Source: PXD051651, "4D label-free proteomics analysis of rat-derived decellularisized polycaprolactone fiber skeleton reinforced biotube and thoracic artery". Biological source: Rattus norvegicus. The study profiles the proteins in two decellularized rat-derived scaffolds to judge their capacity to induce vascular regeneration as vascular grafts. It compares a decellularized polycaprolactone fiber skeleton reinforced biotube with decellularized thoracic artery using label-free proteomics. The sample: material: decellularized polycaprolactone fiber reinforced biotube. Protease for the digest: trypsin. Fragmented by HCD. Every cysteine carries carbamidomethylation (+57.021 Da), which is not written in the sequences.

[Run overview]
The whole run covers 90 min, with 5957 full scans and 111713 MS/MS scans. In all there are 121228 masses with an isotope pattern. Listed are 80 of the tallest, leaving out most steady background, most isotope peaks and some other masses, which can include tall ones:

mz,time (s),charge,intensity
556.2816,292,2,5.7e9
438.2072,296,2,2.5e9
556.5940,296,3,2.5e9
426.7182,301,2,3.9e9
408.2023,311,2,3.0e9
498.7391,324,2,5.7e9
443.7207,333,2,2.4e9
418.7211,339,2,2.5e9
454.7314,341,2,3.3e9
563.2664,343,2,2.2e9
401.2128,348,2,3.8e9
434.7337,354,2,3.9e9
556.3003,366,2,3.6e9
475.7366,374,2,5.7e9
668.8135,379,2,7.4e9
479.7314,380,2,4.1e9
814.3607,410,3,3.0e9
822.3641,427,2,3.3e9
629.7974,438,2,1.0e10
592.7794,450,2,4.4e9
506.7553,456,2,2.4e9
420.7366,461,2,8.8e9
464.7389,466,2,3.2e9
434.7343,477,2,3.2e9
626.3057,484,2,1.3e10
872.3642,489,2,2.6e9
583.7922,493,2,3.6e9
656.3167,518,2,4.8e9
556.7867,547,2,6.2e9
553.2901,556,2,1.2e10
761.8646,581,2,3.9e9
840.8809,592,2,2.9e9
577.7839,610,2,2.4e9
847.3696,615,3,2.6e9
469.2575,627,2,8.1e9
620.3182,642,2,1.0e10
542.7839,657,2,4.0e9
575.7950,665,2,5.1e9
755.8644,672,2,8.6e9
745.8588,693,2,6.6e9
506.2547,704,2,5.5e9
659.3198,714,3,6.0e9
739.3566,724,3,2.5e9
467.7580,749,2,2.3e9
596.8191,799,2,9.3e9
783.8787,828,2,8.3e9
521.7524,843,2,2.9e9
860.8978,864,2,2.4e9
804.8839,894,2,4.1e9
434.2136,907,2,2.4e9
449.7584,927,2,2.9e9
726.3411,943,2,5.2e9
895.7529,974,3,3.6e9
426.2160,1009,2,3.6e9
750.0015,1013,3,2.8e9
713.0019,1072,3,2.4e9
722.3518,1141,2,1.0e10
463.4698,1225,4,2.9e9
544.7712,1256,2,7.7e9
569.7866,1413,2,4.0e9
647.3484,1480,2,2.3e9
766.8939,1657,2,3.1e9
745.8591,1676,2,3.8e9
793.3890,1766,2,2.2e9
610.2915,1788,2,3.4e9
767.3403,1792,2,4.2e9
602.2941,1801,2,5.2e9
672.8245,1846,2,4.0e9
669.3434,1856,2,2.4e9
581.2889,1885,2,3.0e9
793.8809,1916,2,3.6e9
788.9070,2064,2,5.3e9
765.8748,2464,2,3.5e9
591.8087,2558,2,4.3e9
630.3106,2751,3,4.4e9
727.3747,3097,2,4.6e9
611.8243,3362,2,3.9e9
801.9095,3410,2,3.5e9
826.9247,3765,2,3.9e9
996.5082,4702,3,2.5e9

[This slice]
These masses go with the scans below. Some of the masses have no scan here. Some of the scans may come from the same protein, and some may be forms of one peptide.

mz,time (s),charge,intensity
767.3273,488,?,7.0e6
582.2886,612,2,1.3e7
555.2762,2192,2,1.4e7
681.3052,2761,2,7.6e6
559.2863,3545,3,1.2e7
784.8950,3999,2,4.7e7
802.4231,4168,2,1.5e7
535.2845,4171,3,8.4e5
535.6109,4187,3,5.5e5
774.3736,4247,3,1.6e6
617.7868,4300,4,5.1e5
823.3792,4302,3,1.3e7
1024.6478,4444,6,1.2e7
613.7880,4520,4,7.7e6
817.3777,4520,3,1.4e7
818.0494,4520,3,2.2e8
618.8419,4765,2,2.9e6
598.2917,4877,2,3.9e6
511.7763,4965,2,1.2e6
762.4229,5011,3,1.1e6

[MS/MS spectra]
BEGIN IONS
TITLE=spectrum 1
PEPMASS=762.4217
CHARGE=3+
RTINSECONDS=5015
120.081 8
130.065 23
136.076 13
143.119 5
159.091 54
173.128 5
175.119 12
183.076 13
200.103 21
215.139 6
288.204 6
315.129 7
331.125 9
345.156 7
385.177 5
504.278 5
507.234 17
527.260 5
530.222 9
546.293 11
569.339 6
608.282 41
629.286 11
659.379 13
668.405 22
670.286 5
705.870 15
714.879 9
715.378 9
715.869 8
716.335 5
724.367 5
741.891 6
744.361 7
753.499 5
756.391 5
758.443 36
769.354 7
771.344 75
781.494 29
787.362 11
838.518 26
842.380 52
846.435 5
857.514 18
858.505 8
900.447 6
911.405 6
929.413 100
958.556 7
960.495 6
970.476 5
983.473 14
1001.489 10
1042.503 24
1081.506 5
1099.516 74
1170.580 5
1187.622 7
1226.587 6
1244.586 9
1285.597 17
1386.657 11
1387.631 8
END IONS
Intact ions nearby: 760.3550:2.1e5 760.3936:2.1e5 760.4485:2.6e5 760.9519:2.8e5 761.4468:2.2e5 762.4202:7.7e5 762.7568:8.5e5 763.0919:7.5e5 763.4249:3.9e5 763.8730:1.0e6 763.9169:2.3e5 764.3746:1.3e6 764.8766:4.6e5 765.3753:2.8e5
Assignments: {"y1 +R": 175.119, "y2 +L": 288.204, "y4 +EE": 546.293, "y5 +L": 659.379, "y6 +V": 758.443, "y7 +V": 857.514, "y8 +T": 958.556, "y10 +DN": 1187.622, "y12^2 +PY": 724.367, "b5": 569.339, "b6 +V": 668.405, "b7 +L": 781.494, "b8 +G": 838.518, "b13^2": 714.879, "y10-NH3": 1170.580, "y12-H2O^2": 715.378, "y12-NH3^2": 715.869, "y13-NH3^2": 744.361, "b13-H2O^2": 705.870, "a7": 753.499, "internal-DNT": 331.125, "imm. Y": 136.076}
Ranking: {"RLGELVLGPYDNTVVLEELR": "high"}
Likely co-fragmented peptide: AQDSGAVSALTWGLSAYTCATR/3 at m/z 762.70, with b2 200.103, b3 315.129, y4 507.234, b6 530.222, y5 608.282, b7 629.286, y6 771.344, b9 787.362, y7 842.380, b10 900.447, y8 929.413, b11 1001.489, y9 1042.503, y10 1099.516, b13 1244.586, y11 1285.597, y12 1386.657

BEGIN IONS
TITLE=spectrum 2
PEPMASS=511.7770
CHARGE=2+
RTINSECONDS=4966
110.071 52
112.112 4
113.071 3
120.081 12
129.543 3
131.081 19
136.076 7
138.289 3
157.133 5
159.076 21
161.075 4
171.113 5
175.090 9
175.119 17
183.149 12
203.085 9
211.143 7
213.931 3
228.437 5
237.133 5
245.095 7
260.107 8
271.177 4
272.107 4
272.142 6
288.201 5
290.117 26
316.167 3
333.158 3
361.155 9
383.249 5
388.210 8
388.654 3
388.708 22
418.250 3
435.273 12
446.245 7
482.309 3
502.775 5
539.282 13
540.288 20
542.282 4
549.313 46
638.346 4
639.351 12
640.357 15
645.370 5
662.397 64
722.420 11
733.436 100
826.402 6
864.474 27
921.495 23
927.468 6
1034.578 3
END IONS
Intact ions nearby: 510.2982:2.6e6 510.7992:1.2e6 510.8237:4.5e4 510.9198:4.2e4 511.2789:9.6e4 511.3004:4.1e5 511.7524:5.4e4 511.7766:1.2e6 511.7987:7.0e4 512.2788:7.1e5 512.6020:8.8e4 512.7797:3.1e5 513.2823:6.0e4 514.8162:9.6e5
Assignments: {"y1 +R": 175.119, "y2 +I": 288.201, "y3 +F": 435.273, "y4 +N": 549.313, "y5 +L": 662.397, "y6 +A": 733.436, "y7 +M": 864.474, "y8 +G": 921.495, "b2 +TG": 159.076, "b3 +M": 290.117, "b4 +A": 361.155, "y2-NH3": 271.177, "y3-NH3": 418.250, "y5-NH3": 645.370, "b3-H2O": 272.107, "a2": 131.081, "a4": 333.158, "parent-H2O^2": 502.775, "internal-MA-CO": 175.090, "internal-MA": 203.085, "internal-GMA": 260.107, "internal-MAL": 316.167, "imm. F": 120.081}
Ranking: {"TGMALNFIR": "high"}

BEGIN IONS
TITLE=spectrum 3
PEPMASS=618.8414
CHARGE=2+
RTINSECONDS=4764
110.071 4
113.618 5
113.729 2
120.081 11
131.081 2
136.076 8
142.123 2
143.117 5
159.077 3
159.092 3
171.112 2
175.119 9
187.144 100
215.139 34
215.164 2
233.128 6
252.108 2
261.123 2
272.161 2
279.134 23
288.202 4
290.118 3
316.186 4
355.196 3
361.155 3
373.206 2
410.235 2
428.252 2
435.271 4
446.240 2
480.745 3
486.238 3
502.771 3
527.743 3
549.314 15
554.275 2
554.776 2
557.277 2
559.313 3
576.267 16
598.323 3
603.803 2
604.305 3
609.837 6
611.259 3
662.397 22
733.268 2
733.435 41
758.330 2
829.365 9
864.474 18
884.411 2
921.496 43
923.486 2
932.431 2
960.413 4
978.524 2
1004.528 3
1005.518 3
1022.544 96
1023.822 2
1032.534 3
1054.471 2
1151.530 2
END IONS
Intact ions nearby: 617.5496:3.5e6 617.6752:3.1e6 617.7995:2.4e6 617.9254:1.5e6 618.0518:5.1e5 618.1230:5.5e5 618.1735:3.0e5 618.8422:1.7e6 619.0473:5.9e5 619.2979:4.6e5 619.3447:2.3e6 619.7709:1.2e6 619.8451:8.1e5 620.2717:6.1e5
Relative to scan 2, this peptide measures about 214.13 Da heavier. Recurring here: scan 2's y1, y2, y3, y4, y5, y6, y7 and y8. Moved by the same mass: that scan's b2 to 373.206 (b4 here).
Assignments: {"y1 +R": 175.119, "y2 +I": 288.202, "y3 +F": 435.271, "y4 +N": 549.314, "y5 +L": 662.397, "y6 +A": 733.435, "y7 +M": 864.474, "y8 +G": 921.496, "y9 +T": 1022.544, "b2 +TL": 215.139, "b3 +T": 316.186, "b4 +G": 373.206, "y9-H2O": 1004.528, "y9-NH3": 1005.518, "y9-H2O^2": 502.771, "y10-H2O^2": 559.313, "b4-H2O": 355.196, "b5-H2O": 486.238, "b6-H2O": 557.277, "a2": 187.144, "parent-H2O^2": 609.837, "internal-TG-CO": 131.081, "internal-TG": 159.077, "internal-LTG": 272.161, "internal-TGM": 290.118, "internal-TGMA": 361.155, "internal-ALNF": 446.240, "imm. F": 120.081}
Ranking: {"TLTGMALNFIR": "high"}

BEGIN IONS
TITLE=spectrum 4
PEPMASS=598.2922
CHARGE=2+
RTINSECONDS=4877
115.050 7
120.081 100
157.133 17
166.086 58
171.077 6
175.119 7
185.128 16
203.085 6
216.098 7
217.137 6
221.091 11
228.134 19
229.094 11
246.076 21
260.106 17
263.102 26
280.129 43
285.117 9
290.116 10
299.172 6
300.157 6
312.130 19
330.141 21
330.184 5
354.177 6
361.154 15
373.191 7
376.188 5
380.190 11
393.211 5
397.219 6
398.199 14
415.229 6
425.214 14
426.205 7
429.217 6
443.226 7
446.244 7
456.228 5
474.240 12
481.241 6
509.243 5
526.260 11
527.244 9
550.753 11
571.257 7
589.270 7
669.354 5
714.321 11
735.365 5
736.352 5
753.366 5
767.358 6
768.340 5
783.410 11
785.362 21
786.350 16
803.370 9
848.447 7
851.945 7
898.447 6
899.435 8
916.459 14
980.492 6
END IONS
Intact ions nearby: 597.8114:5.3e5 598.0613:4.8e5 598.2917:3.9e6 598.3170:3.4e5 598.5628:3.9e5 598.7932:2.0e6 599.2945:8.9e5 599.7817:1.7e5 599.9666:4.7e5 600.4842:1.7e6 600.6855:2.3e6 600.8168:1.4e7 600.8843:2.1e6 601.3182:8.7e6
Assignments: {"y1 +F": 166.086, "y2 +N": 280.129, "y3 +L": 393.211, "y7": 753.366, "b2 +GG": 115.050, "b3 +N": 229.094, "b4 +T": 330.141, "b5 +L": 443.226, "b9": 803.370, "b10 +L": 916.459, "y2-NH3": 263.102, "y3-NH3": 376.188, "b4-H2O": 312.130, "b5-H2O": 425.214, "b5-NH3": 426.205, "b6-H2O": 526.260, "b6-NH3": 527.244, "b8-H2O": 714.321, "b9-H2O": 785.362, "b9-NH3": 786.350, "b10-H2O": 898.447, "b10-NH3": 899.435, "a5": 415.229, "internal-AL-CO": 157.133, "internal-AL": 185.128, "internal-MA": 203.085, "internal-NT": 216.098, "internal-LN": 228.134, "internal-GMA": 260.106, "internal-TGM": 290.116, "internal-ALN": 299.172, "internal-TGMA": 361.154, "internal-GMAL": 373.191, "imm. F": 120.081}
Ranking: {"GGNTLTGMALNF": "high"}

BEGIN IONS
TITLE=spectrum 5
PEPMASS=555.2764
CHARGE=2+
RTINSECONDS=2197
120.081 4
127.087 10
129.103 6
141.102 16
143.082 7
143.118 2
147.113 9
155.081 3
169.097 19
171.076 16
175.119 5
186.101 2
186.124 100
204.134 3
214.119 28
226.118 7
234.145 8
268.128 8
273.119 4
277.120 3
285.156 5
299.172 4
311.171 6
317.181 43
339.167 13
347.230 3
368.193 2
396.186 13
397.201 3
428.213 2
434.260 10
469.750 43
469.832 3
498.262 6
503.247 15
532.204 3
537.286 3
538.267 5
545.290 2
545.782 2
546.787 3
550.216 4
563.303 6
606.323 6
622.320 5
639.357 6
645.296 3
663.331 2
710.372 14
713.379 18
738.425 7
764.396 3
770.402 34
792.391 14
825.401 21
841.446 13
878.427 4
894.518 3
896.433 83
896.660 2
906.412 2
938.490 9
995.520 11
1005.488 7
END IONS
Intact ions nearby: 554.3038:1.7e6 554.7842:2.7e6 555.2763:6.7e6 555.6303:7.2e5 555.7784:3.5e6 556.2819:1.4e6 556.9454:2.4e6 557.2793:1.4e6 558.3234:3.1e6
Assignments: {"y1 +K": 147.113, "y2 +S": 234.145, "y3 +L": 347.230, "y4 +S": 434.260, "y5 +E": 563.303, "y6 +F": 710.372, "y7 +D": 825.401, "y8 +A": 896.433, "y9^2 +V": 498.262, "b2 +NV": 214.119, "b3 +A": 285.156, "y1-H2O": 129.103, "y5-H2O": 545.290, "y8-H2O": 878.427, "b3-NH3": 268.128, "a2": 186.124, "internal-FE": 277.120, "imm. F": 120.081}
Ranking: {"NVADFESLSK": "high"}

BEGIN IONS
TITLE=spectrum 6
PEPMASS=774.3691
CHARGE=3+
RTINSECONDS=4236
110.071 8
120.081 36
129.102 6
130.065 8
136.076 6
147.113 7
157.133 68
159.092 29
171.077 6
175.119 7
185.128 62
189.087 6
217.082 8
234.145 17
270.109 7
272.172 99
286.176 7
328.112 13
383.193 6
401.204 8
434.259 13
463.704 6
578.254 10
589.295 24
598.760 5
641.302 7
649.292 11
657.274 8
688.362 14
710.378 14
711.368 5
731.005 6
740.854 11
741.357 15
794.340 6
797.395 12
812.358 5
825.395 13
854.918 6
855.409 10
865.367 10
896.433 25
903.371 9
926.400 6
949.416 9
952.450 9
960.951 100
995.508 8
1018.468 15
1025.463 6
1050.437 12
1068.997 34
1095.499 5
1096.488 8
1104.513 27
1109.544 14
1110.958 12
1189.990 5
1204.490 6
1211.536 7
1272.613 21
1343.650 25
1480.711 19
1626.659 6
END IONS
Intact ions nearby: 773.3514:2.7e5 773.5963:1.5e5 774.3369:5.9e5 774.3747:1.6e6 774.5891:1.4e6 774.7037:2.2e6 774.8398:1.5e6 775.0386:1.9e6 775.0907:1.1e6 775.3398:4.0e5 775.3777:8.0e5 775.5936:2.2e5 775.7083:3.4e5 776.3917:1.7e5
Compared with scan 5, this peptide measures about 1211.55 Da heavier. Recurring here: that scan's y1, y2, y4, y6, y7 and y8.
Assignments: {"y1 +K": 147.113, "y2 +S": 234.145, "y4 +SL": 434.259, "y6 +FE": 710.378, "y7 +D": 825.395, "y8 +A": 896.433, "y9 +V": 995.508, "y10 +N": 1109.544, "y11 +Y": 1272.613, "y12 +A": 1343.650, "y13 +H": 1480.711, "y13^2": 740.854, "y14^2 +I": 797.395, "y15^2 +D": 854.918, "y17^2 +PD": 960.951, "y18^2 +D": 1018.468, "y19^2 +T": 1068.997, "y20^2 +A": 1104.513, "b2 +IA": 185.128, "b3 +T": 286.176, "b4 +D": 401.204, "y1-H2O": 129.102, "y17-NH3^2": 952.450, "y20-H2O^2": 1095.499, "b4-H2O": 383.193, "a2": 157.133, "internal-TD-CO": 189.087, "internal-TD": 217.082, "internal-DPD": 328.112, "internal-PDDIH": 578.254, "internal-PDDIHA": 649.292, "imm. H": 110.071, "imm. F": 120.081, "imm. Y": 136.076, "y13^2 13C": 741.357}
Ranking: {"IATDPDDIHAYNVADFESLSK": "high"}

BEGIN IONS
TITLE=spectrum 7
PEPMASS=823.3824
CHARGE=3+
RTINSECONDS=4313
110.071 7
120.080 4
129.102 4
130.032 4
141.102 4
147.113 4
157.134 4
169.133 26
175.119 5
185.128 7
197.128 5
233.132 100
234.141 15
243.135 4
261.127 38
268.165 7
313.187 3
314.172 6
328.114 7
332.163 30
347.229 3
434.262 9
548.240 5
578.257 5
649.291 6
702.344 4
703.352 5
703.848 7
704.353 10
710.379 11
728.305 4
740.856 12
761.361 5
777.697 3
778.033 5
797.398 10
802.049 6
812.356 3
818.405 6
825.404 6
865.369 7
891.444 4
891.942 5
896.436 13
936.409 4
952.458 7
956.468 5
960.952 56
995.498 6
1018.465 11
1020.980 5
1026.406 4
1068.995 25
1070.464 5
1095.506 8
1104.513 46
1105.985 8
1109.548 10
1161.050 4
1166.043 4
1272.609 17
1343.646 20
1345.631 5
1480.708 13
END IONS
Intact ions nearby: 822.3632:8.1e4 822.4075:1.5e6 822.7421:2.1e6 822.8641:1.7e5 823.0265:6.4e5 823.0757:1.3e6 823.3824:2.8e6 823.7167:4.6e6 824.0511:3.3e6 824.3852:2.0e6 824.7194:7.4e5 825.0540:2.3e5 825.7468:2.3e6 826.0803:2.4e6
Relative to scan 6, the neutral mass is about 147.04 Da heavier. Shared peaks include scan 6's y12, y13, y13^2, y14^2, y17^2, y18^2, y19^2 and y20^2. Moved by the same mass: scan 6's b2 to 332.163 (b3 here), b4 to 548.240 (b5 here).
Assignments: {"y1 +K": 147.113, "y3 +LS": 347.229, "y4 +S": 434.262, "y7 +DFE": 825.404, "y8 +A": 896.436, "y9 +V": 995.498, "y10 +N": 1109.548, "y11 +Y": 1272.609, "y12 +A": 1343.646, "y13 +H": 1480.708, "y13^2": 740.856, "y14^2 +I": 797.398, "y17^2 +PDD": 960.952, "y18^2 +D": 1018.465, "y19^2 +T": 1068.995, "y20^2 +A": 1104.513, "y21^2 +I": 1161.050, "b2 +M[Oxidation]I": 261.127, "b3 +A": 332.163, "b5 +TD": 548.240, "y1-H2O": 129.102, "y20-H2O^2": 1095.506, "b2-CH4SO": 197.128, "b3-CH4SO": 268.165, "a2": 233.132, "parent-CH4SO^3": 802.049, "internal-IA-CO": 157.134, "internal-IA": 185.128, "internal-DPD": 328.114, "internal-PDDIH": 578.257, "internal-PDDIHA": 649.291, "imm. H": 110.071, "imm. F": 120.080}
Ranking: {"M[Oxidation]IATDPDDIHAYNVADFESLSK": "high"}

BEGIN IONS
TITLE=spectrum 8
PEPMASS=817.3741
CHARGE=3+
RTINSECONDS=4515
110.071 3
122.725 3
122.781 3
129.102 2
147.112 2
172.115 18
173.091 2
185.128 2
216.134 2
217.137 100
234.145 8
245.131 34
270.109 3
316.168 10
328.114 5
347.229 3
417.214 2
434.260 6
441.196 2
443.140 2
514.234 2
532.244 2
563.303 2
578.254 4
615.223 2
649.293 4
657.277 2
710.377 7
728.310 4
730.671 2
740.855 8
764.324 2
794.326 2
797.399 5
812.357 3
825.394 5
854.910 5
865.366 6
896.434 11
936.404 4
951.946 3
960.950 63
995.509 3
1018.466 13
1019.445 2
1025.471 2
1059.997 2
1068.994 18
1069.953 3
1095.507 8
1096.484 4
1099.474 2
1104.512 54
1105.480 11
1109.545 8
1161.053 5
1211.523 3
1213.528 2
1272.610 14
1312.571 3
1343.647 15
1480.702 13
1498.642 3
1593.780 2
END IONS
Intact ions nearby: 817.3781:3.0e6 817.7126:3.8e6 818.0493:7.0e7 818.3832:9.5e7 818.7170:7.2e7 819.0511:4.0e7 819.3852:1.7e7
Assignments: nothing assigned
Ranking: unknown

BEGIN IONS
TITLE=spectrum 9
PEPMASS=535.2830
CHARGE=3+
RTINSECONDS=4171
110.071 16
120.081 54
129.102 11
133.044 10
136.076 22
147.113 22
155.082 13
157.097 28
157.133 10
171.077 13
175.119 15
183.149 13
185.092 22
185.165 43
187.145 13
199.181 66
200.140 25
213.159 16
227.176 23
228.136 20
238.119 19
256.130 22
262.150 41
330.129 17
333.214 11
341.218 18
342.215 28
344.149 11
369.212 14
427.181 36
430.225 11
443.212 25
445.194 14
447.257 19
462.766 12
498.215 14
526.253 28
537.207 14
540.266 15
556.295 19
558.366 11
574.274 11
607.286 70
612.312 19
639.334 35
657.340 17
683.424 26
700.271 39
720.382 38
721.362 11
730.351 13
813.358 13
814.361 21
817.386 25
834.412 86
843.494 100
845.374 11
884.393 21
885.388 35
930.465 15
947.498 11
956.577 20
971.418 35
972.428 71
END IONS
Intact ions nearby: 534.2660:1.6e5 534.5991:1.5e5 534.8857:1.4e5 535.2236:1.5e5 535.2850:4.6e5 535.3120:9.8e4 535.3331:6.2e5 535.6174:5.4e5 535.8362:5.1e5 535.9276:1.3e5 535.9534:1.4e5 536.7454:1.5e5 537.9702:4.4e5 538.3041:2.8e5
Assignments: {"y1 +K": 147.113, "y3 +SV": 333.214, "y4 +N": 447.257, "y5 +C": 607.286, "y6 +L": 720.382, "y7 +N": 834.412, "y8 +I": 947.498, "b2 +IV": 213.159, "b4 +DD": 443.212, "b5 +L": 556.295, "b6 +T": 657.340, "y1-H2O": 129.102, "y4-NH3": 430.225, "y7-NH3": 817.386, "y8-NH3": 930.465, "b6-H2O": 639.334, "a2": 185.165, "internal-VDD": 330.129, "internal-INL": 341.218, "internal-DDLT": 445.194, "imm. C(cam)": 133.044}
Ranking: {"IVDDLTINLCNSVK": "high"}

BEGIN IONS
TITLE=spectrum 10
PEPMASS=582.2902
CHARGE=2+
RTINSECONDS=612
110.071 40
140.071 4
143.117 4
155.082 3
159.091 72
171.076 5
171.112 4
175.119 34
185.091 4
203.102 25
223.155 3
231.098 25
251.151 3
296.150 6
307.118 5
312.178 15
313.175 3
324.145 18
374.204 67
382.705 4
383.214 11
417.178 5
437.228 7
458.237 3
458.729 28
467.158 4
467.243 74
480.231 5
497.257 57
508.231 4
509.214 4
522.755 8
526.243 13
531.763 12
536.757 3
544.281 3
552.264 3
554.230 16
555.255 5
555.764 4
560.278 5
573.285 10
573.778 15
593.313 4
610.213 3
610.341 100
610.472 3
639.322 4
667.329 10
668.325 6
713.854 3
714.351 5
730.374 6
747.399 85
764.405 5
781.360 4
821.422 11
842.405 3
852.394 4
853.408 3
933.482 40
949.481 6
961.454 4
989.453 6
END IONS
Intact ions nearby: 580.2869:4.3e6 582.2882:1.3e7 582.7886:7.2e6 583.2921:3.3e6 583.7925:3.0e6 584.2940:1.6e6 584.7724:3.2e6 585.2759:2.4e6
Assignments: {"y1 +R": 175.119, "y2 +H": 312.178, "y3 +A": 383.214, "y4 +N": 497.257, "y5 +L": 610.341, "y6 +H": 747.399, "y6^2": 374.204, "y7 +W": 933.482, "y7^2": 467.243, "y8^2 +E": 531.763, "b2 +TE": 231.098, "b3 +W": 417.178, "b4 +H": 554.230, "b6 +LN": 781.360, "b7 +A": 852.394, "b8 +H": 989.453, "y4-NH3": 480.231, "y5-NH3": 593.313, "y6-NH3": 730.374, "y7-NH3^2": 458.729, "y8-H2O^2": 522.755, "a2": 203.102, "a4": 526.243, "parent-H2O^2": 573.285, "parent-NH3^2": 573.778, "internal-HL-CO": 223.155, "internal-HL": 251.151, "internal-WH-CO": 296.150, "internal-WH": 324.145, "internal-WHL": 437.228, "imm. H": 110.071, "imm. W": 159.091}
Ranking: {"TEWHLNAHR": "high"}

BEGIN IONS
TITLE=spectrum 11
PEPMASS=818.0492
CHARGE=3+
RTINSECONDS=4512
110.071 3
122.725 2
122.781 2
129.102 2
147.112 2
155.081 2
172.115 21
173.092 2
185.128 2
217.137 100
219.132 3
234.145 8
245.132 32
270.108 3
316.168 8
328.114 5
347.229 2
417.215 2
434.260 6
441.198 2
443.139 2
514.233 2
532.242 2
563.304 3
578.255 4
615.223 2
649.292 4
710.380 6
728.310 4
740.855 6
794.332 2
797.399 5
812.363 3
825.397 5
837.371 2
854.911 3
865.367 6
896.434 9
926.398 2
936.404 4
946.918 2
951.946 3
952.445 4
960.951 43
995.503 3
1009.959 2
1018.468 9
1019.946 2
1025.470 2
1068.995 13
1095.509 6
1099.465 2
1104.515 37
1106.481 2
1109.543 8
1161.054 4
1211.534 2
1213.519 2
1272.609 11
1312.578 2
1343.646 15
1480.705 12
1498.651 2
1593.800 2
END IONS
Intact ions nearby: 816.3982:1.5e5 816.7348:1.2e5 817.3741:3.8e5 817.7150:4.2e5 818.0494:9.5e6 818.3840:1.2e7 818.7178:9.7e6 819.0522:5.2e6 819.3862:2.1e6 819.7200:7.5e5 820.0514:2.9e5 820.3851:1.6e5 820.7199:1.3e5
Against scan 7, the neutral mass is about 16.00 Da lighter. Recurring here: that scan's y13, y13^2, y14^2, y17^2, y18^2, y19^2, y20^2 and y21^2. Shifted by that mass: that scan's b2 to 245.132, b3 to 316.168, b5 to 532.242.
Assignments: {"y1 +K": 147.112, "y2 +S": 234.145, "y3 +L": 347.229, "y4 +S": 434.260, "y5 +E": 563.304, "y7 +DF": 825.397, "y8 +A": 896.434, "y9 +V": 995.503, "y10 +N": 1109.543, "y11 +Y": 1272.609, "y12 +A": 1343.646, "y13 +H": 1480.705, "y13^2": 740.855, "y14 +I": 1593.800, "y14^2": 797.399, "y15^2 +D": 854.911, "y17^2 +PD": 960.951, "y18^2 +D": 1018.468, "y19^2 +T": 1068.995, "y20^2 +A": 1104.515, "y21^2 +I": 1161.054, "b2 +MI": 245.132, "b3 +A": 316.168, "b4 +T": 417.215, "b5 +D": 532.242, "y1-H2O": 129.102, "y17-H2O^2": 951.946, "y17-NH3^2": 952.445, "y20-H2O^2": 1095.509, "b5-H2O": 514.233, "a2": 217.137, "internal-AT-H2O": 155.081, "internal-AT": 173.092, "internal-IA": 185.128, "internal-DPD": 328.114, "internal-PDDI": 441.198, "internal-DPDD": 443.139, "internal-PDDIH": 578.255, "internal-PDDIHA": 649.292, "imm. H": 110.071}
Ranking: {"MIATDPDDIHAYNVADFESLSK": "high"}

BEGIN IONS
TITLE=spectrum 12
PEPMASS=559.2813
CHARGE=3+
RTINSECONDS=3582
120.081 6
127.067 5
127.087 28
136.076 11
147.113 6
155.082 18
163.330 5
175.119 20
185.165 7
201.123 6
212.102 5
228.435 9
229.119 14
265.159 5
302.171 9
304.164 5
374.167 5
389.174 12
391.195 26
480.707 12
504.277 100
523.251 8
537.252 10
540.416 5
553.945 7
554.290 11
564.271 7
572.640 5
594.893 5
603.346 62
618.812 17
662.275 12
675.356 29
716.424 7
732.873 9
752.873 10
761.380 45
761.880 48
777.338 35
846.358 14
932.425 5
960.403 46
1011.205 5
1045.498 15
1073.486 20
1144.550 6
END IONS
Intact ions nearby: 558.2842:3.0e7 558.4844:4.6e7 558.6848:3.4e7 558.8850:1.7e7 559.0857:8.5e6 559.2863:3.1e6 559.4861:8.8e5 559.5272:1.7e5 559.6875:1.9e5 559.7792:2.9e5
Assignments: {"y1 +R": 175.119, "y2 +E": 304.164, "y3 +S": 391.195, "y4 +I": 504.277, "y5 +V": 603.346, "y5^2": 302.171, "y6 +L": 716.424, "y11^2": 618.812, "y12^2 +L": 675.356, "y13^2 +D": 732.873, "y14^2 +G": 761.380, "b2 +GP": 155.082, "b3 +G": 212.102, "b7": 662.275, "b9 +PS": 846.358, "b10 +N": 960.403, "b11 +L": 1073.486, "y3-NH3": 374.167, "y14-NH3^2": 752.873, "a2": 127.087, "a11": 1045.498, "internal-IS": 201.123, "internal-DL": 229.119, "y14^2 13C": 761.880}
Ranking: {"GPGDLEAPSNLVISER + a sodium ion in place of a proton (+21.982 Da) (site open)": "fairly high"}

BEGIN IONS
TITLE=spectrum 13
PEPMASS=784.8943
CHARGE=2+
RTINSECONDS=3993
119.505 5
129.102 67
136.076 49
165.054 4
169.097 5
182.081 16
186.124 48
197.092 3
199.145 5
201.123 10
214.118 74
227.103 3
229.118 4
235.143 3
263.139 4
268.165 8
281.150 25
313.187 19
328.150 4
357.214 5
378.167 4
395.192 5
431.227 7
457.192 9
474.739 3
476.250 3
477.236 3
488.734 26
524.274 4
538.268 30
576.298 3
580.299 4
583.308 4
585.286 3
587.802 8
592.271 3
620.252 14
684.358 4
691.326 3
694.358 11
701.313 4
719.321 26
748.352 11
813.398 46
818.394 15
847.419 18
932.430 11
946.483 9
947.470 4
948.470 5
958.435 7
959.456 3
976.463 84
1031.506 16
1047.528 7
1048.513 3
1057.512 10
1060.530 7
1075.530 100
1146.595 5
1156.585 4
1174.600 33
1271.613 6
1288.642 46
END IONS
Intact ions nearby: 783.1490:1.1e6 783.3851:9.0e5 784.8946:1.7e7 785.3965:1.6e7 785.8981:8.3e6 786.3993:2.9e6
Assignments: {"y1 +Y": 182.081, "y2 +V": 281.150, "y3 +N": 395.192, "b2 +DL": 229.118, "b3 +K": 357.214, "b5 +PE": 583.308, "b6 +T": 684.358, "b7 +E": 813.398, "b8 +Y": 976.463, "b8^2": 488.734, "b9 +V": 1075.530, "b9^2": 538.268, "b10 +V": 1174.600, "b10^2": 587.802, "b11 +N": 1288.642, "b12^2 +V": 694.358, "y2-H2O": 263.139, "y3-NH3": 378.167, "y4-H2O": 476.250, "y4-NH3": 477.236, "y5-NH3": 576.298, "b9-H2O": 1057.512, "b10-H2O": 1156.585, "b11-NH3": 1271.613, "a2": 201.123, "a8": 948.470, "a9": 1047.528, "internal-VN-CO": 186.124, "internal-VV": 199.145, "internal-VN": 214.118, "internal-PE": 227.103, "internal-VVN": 313.187, "internal-PET": 328.150, "internal-PETE": 457.192, "internal-PETEY": 620.252, "internal-PETEYV": 719.321, "imm. Y": 136.076}
Ranking: {"DLKPETEYVVNVY": "high"}

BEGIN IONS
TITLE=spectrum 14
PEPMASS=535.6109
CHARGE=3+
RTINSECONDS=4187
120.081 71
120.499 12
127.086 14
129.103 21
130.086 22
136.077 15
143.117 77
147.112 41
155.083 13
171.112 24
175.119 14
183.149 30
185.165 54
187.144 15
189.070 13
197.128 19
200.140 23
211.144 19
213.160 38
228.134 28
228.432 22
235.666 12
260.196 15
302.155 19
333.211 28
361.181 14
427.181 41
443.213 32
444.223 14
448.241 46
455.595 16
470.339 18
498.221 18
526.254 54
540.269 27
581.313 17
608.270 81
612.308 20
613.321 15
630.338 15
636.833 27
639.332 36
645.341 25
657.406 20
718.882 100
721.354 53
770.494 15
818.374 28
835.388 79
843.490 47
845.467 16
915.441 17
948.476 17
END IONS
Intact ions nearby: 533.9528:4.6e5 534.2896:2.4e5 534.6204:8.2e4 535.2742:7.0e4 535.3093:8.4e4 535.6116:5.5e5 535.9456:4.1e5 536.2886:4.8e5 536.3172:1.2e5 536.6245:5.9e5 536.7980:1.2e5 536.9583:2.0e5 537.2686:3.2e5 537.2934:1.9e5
Against scan 9, this peptide measures about 0.98 Da heavier. Shared peaks include that scan's b2, b4, y1 and y3. Shifted by that mass: that scan's y4 to 448.241, y5 to 608.270, y6 to 721.354, y7 to 835.388, y8 to 948.476.
Assignments: {"y1 +K": 147.112, "y3 +SV": 333.211, "y4 +N[Deamidated]": 448.241, "y5 +C": 608.270, "y6 +L": 721.354, "y6^2": 361.181, "y7 +N": 835.388, "y8 +I": 948.476, "y11^2 +DLT": 639.332, "b2 +IV": 213.160, "b4 +DD": 443.213, "y1-H2O": 129.103, "y1-NH3": 130.086, "y7-NH3": 818.374, "a2": 185.165}
Ranking: {"IVDDLTINLCN[Deamidated]SVK": "high"}

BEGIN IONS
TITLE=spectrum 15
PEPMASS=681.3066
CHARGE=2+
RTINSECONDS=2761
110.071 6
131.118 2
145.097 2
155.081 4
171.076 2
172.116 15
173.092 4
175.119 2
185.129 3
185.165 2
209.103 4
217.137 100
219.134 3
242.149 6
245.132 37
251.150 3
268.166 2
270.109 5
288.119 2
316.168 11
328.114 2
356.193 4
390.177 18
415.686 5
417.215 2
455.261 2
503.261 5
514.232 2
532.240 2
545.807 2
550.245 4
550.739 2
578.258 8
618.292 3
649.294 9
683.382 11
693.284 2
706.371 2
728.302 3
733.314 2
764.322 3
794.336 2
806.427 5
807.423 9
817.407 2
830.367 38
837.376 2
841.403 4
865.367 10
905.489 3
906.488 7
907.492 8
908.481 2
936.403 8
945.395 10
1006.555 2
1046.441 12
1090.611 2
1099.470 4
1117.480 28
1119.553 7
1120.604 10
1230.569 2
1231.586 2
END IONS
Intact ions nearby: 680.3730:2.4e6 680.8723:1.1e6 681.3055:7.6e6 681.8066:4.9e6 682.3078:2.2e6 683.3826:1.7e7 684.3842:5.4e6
Compared with scan 11, the neutral mass is about 1090.53 Da lighter. Recurring here: that scan's b2, b3, b4 and b5. Shifted by that mass, divided by the ion's charge: scan 11's y13 to 390.177 (y3 here), y14 to 503.261 (y4 here), y17^2 to 415.686 (y7^2 here).
Assignments: {"y3 +HAY": 390.177, "y4 +I": 503.261, "y5 +D": 618.292, "y6 +D": 733.314, "y7 +P": 830.367, "y7^2": 415.686, "y8 +D": 945.395, "y9 +T": 1046.441, "y10 +A": 1117.480, "y11 +I": 1230.569, "b2 +MI": 245.132, "b3 +A": 316.168, "b4 +T": 417.215, "b5 +D": 532.240, "y10-H2O": 1099.470, "b5-H2O": 514.232, "a2": 217.137, "internal-AT-CO": 145.097, "internal-AT-H2O": 155.081, "internal-AT": 173.092, "internal-IA": 185.129, "internal-HA": 209.103, "internal-IH": 251.150, "internal-ATD-H2O": 270.109, "internal-ATD": 288.119, "internal-DPD": 328.114, "internal-PDDIH": 578.258, "internal-PDDIHA": 649.294, "imm. H": 110.071}
Ranking: {"MIATDPDDIHAY": "high"}

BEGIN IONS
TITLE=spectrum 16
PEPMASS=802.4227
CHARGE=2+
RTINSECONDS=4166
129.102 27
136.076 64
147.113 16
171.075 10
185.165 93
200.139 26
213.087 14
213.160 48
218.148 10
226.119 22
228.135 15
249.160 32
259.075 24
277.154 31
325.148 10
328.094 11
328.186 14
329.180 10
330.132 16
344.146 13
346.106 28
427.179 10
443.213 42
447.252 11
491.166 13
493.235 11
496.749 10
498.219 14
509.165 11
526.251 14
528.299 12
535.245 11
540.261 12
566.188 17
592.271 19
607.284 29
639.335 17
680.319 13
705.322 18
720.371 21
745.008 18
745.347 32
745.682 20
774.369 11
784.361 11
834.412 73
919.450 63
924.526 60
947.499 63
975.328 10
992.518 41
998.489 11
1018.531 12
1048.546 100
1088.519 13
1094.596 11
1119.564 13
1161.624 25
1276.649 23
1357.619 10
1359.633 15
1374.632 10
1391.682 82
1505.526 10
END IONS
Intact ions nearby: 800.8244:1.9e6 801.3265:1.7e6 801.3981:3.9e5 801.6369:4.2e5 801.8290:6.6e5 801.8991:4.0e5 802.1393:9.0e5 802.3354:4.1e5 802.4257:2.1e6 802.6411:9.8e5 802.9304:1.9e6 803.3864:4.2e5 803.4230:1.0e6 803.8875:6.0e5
Same neutral mass as scan 9, at another charge and at about the same time. Recurring here: that scan's b2, b4, y1, y4, y5, y6, y7 and y8.
Assignments: {"y1 +K": 147.113, "y4 +NSV": 447.252, "y5 +C": 607.284, "y6 +L": 720.371, "y7 +N": 834.412, "y8 +I": 947.499, "y9 +T": 1048.546, "y10 +L": 1161.624, "y11 +D": 1276.649, "y12 +D": 1391.682, "b2 +IV": 213.160, "b3 +D": 328.186, "b4 +D": 443.213, "y1-H2O": 129.102, "b6-H2O": 639.335, "a2": 185.165, "internal-IN-CO": 200.139, "internal-IN": 228.135, "internal-TIN": 329.180, "internal-VDD": 330.132, "internal-DDL": 344.146}
Ranking: {"IVDDLTINLCNSVK": "high"}

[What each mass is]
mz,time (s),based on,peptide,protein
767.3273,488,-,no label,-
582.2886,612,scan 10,TEWHLNAHR,Col12a1
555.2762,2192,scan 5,NVADFESLSK,Col12a1
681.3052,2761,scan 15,MIATDPDDIHAY,Col12a1
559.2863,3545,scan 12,"GPGDLEAPSNLVISER and a sodium ion in place of a proton (+21.982 Da), position not fixed by the fragments",Col12a1
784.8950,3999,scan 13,DLKPETEYVVNVY,Col12a1
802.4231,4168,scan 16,IVDDLTINLCNSVK,Col12a1
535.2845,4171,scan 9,IVDDLTINLCNSVK,Col12a1
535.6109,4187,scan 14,IVDDLTINLCN[Deamidated]SVK,Col12a1
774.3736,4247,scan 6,IATDPDDIHAYNVADFESLSK,Col12a1
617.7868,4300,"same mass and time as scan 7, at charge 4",M[Oxidation]IATDPDDIHAYNVADFESLSK,Col12a1
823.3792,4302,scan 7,M[Oxidation]IATDPDDIHAYNVADFESLSK,Col12a1
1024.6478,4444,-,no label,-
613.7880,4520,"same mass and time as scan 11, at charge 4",MIATDPDDIHAYNVADFESLSK,Col12a1
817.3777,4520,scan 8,no label,-
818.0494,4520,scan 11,MIATDPDDIHAYNVADFESLSK,Col12a1
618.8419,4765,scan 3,TLTGMALNFIR,Col12a1
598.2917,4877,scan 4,GGNTLTGMALNF,Col12a1
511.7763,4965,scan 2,TGMALNFIR,Col12a1
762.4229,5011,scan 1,RLGELVLGPYDNTVVLEELR,Col12a1

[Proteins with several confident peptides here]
- Scans 1, 2, 3, 4, 5, 6, 7, 9, 10, 11, 12, 13, 14, 15 and 16: 12 peptides of Collagen type XII alpha 1 chain (Col12a1, A0A0G2KAJ7). These scans cover residues 1129-1148, 1249-1257, 1273-1286, 1345-1396 and 1443-1455 of its 3064 residues.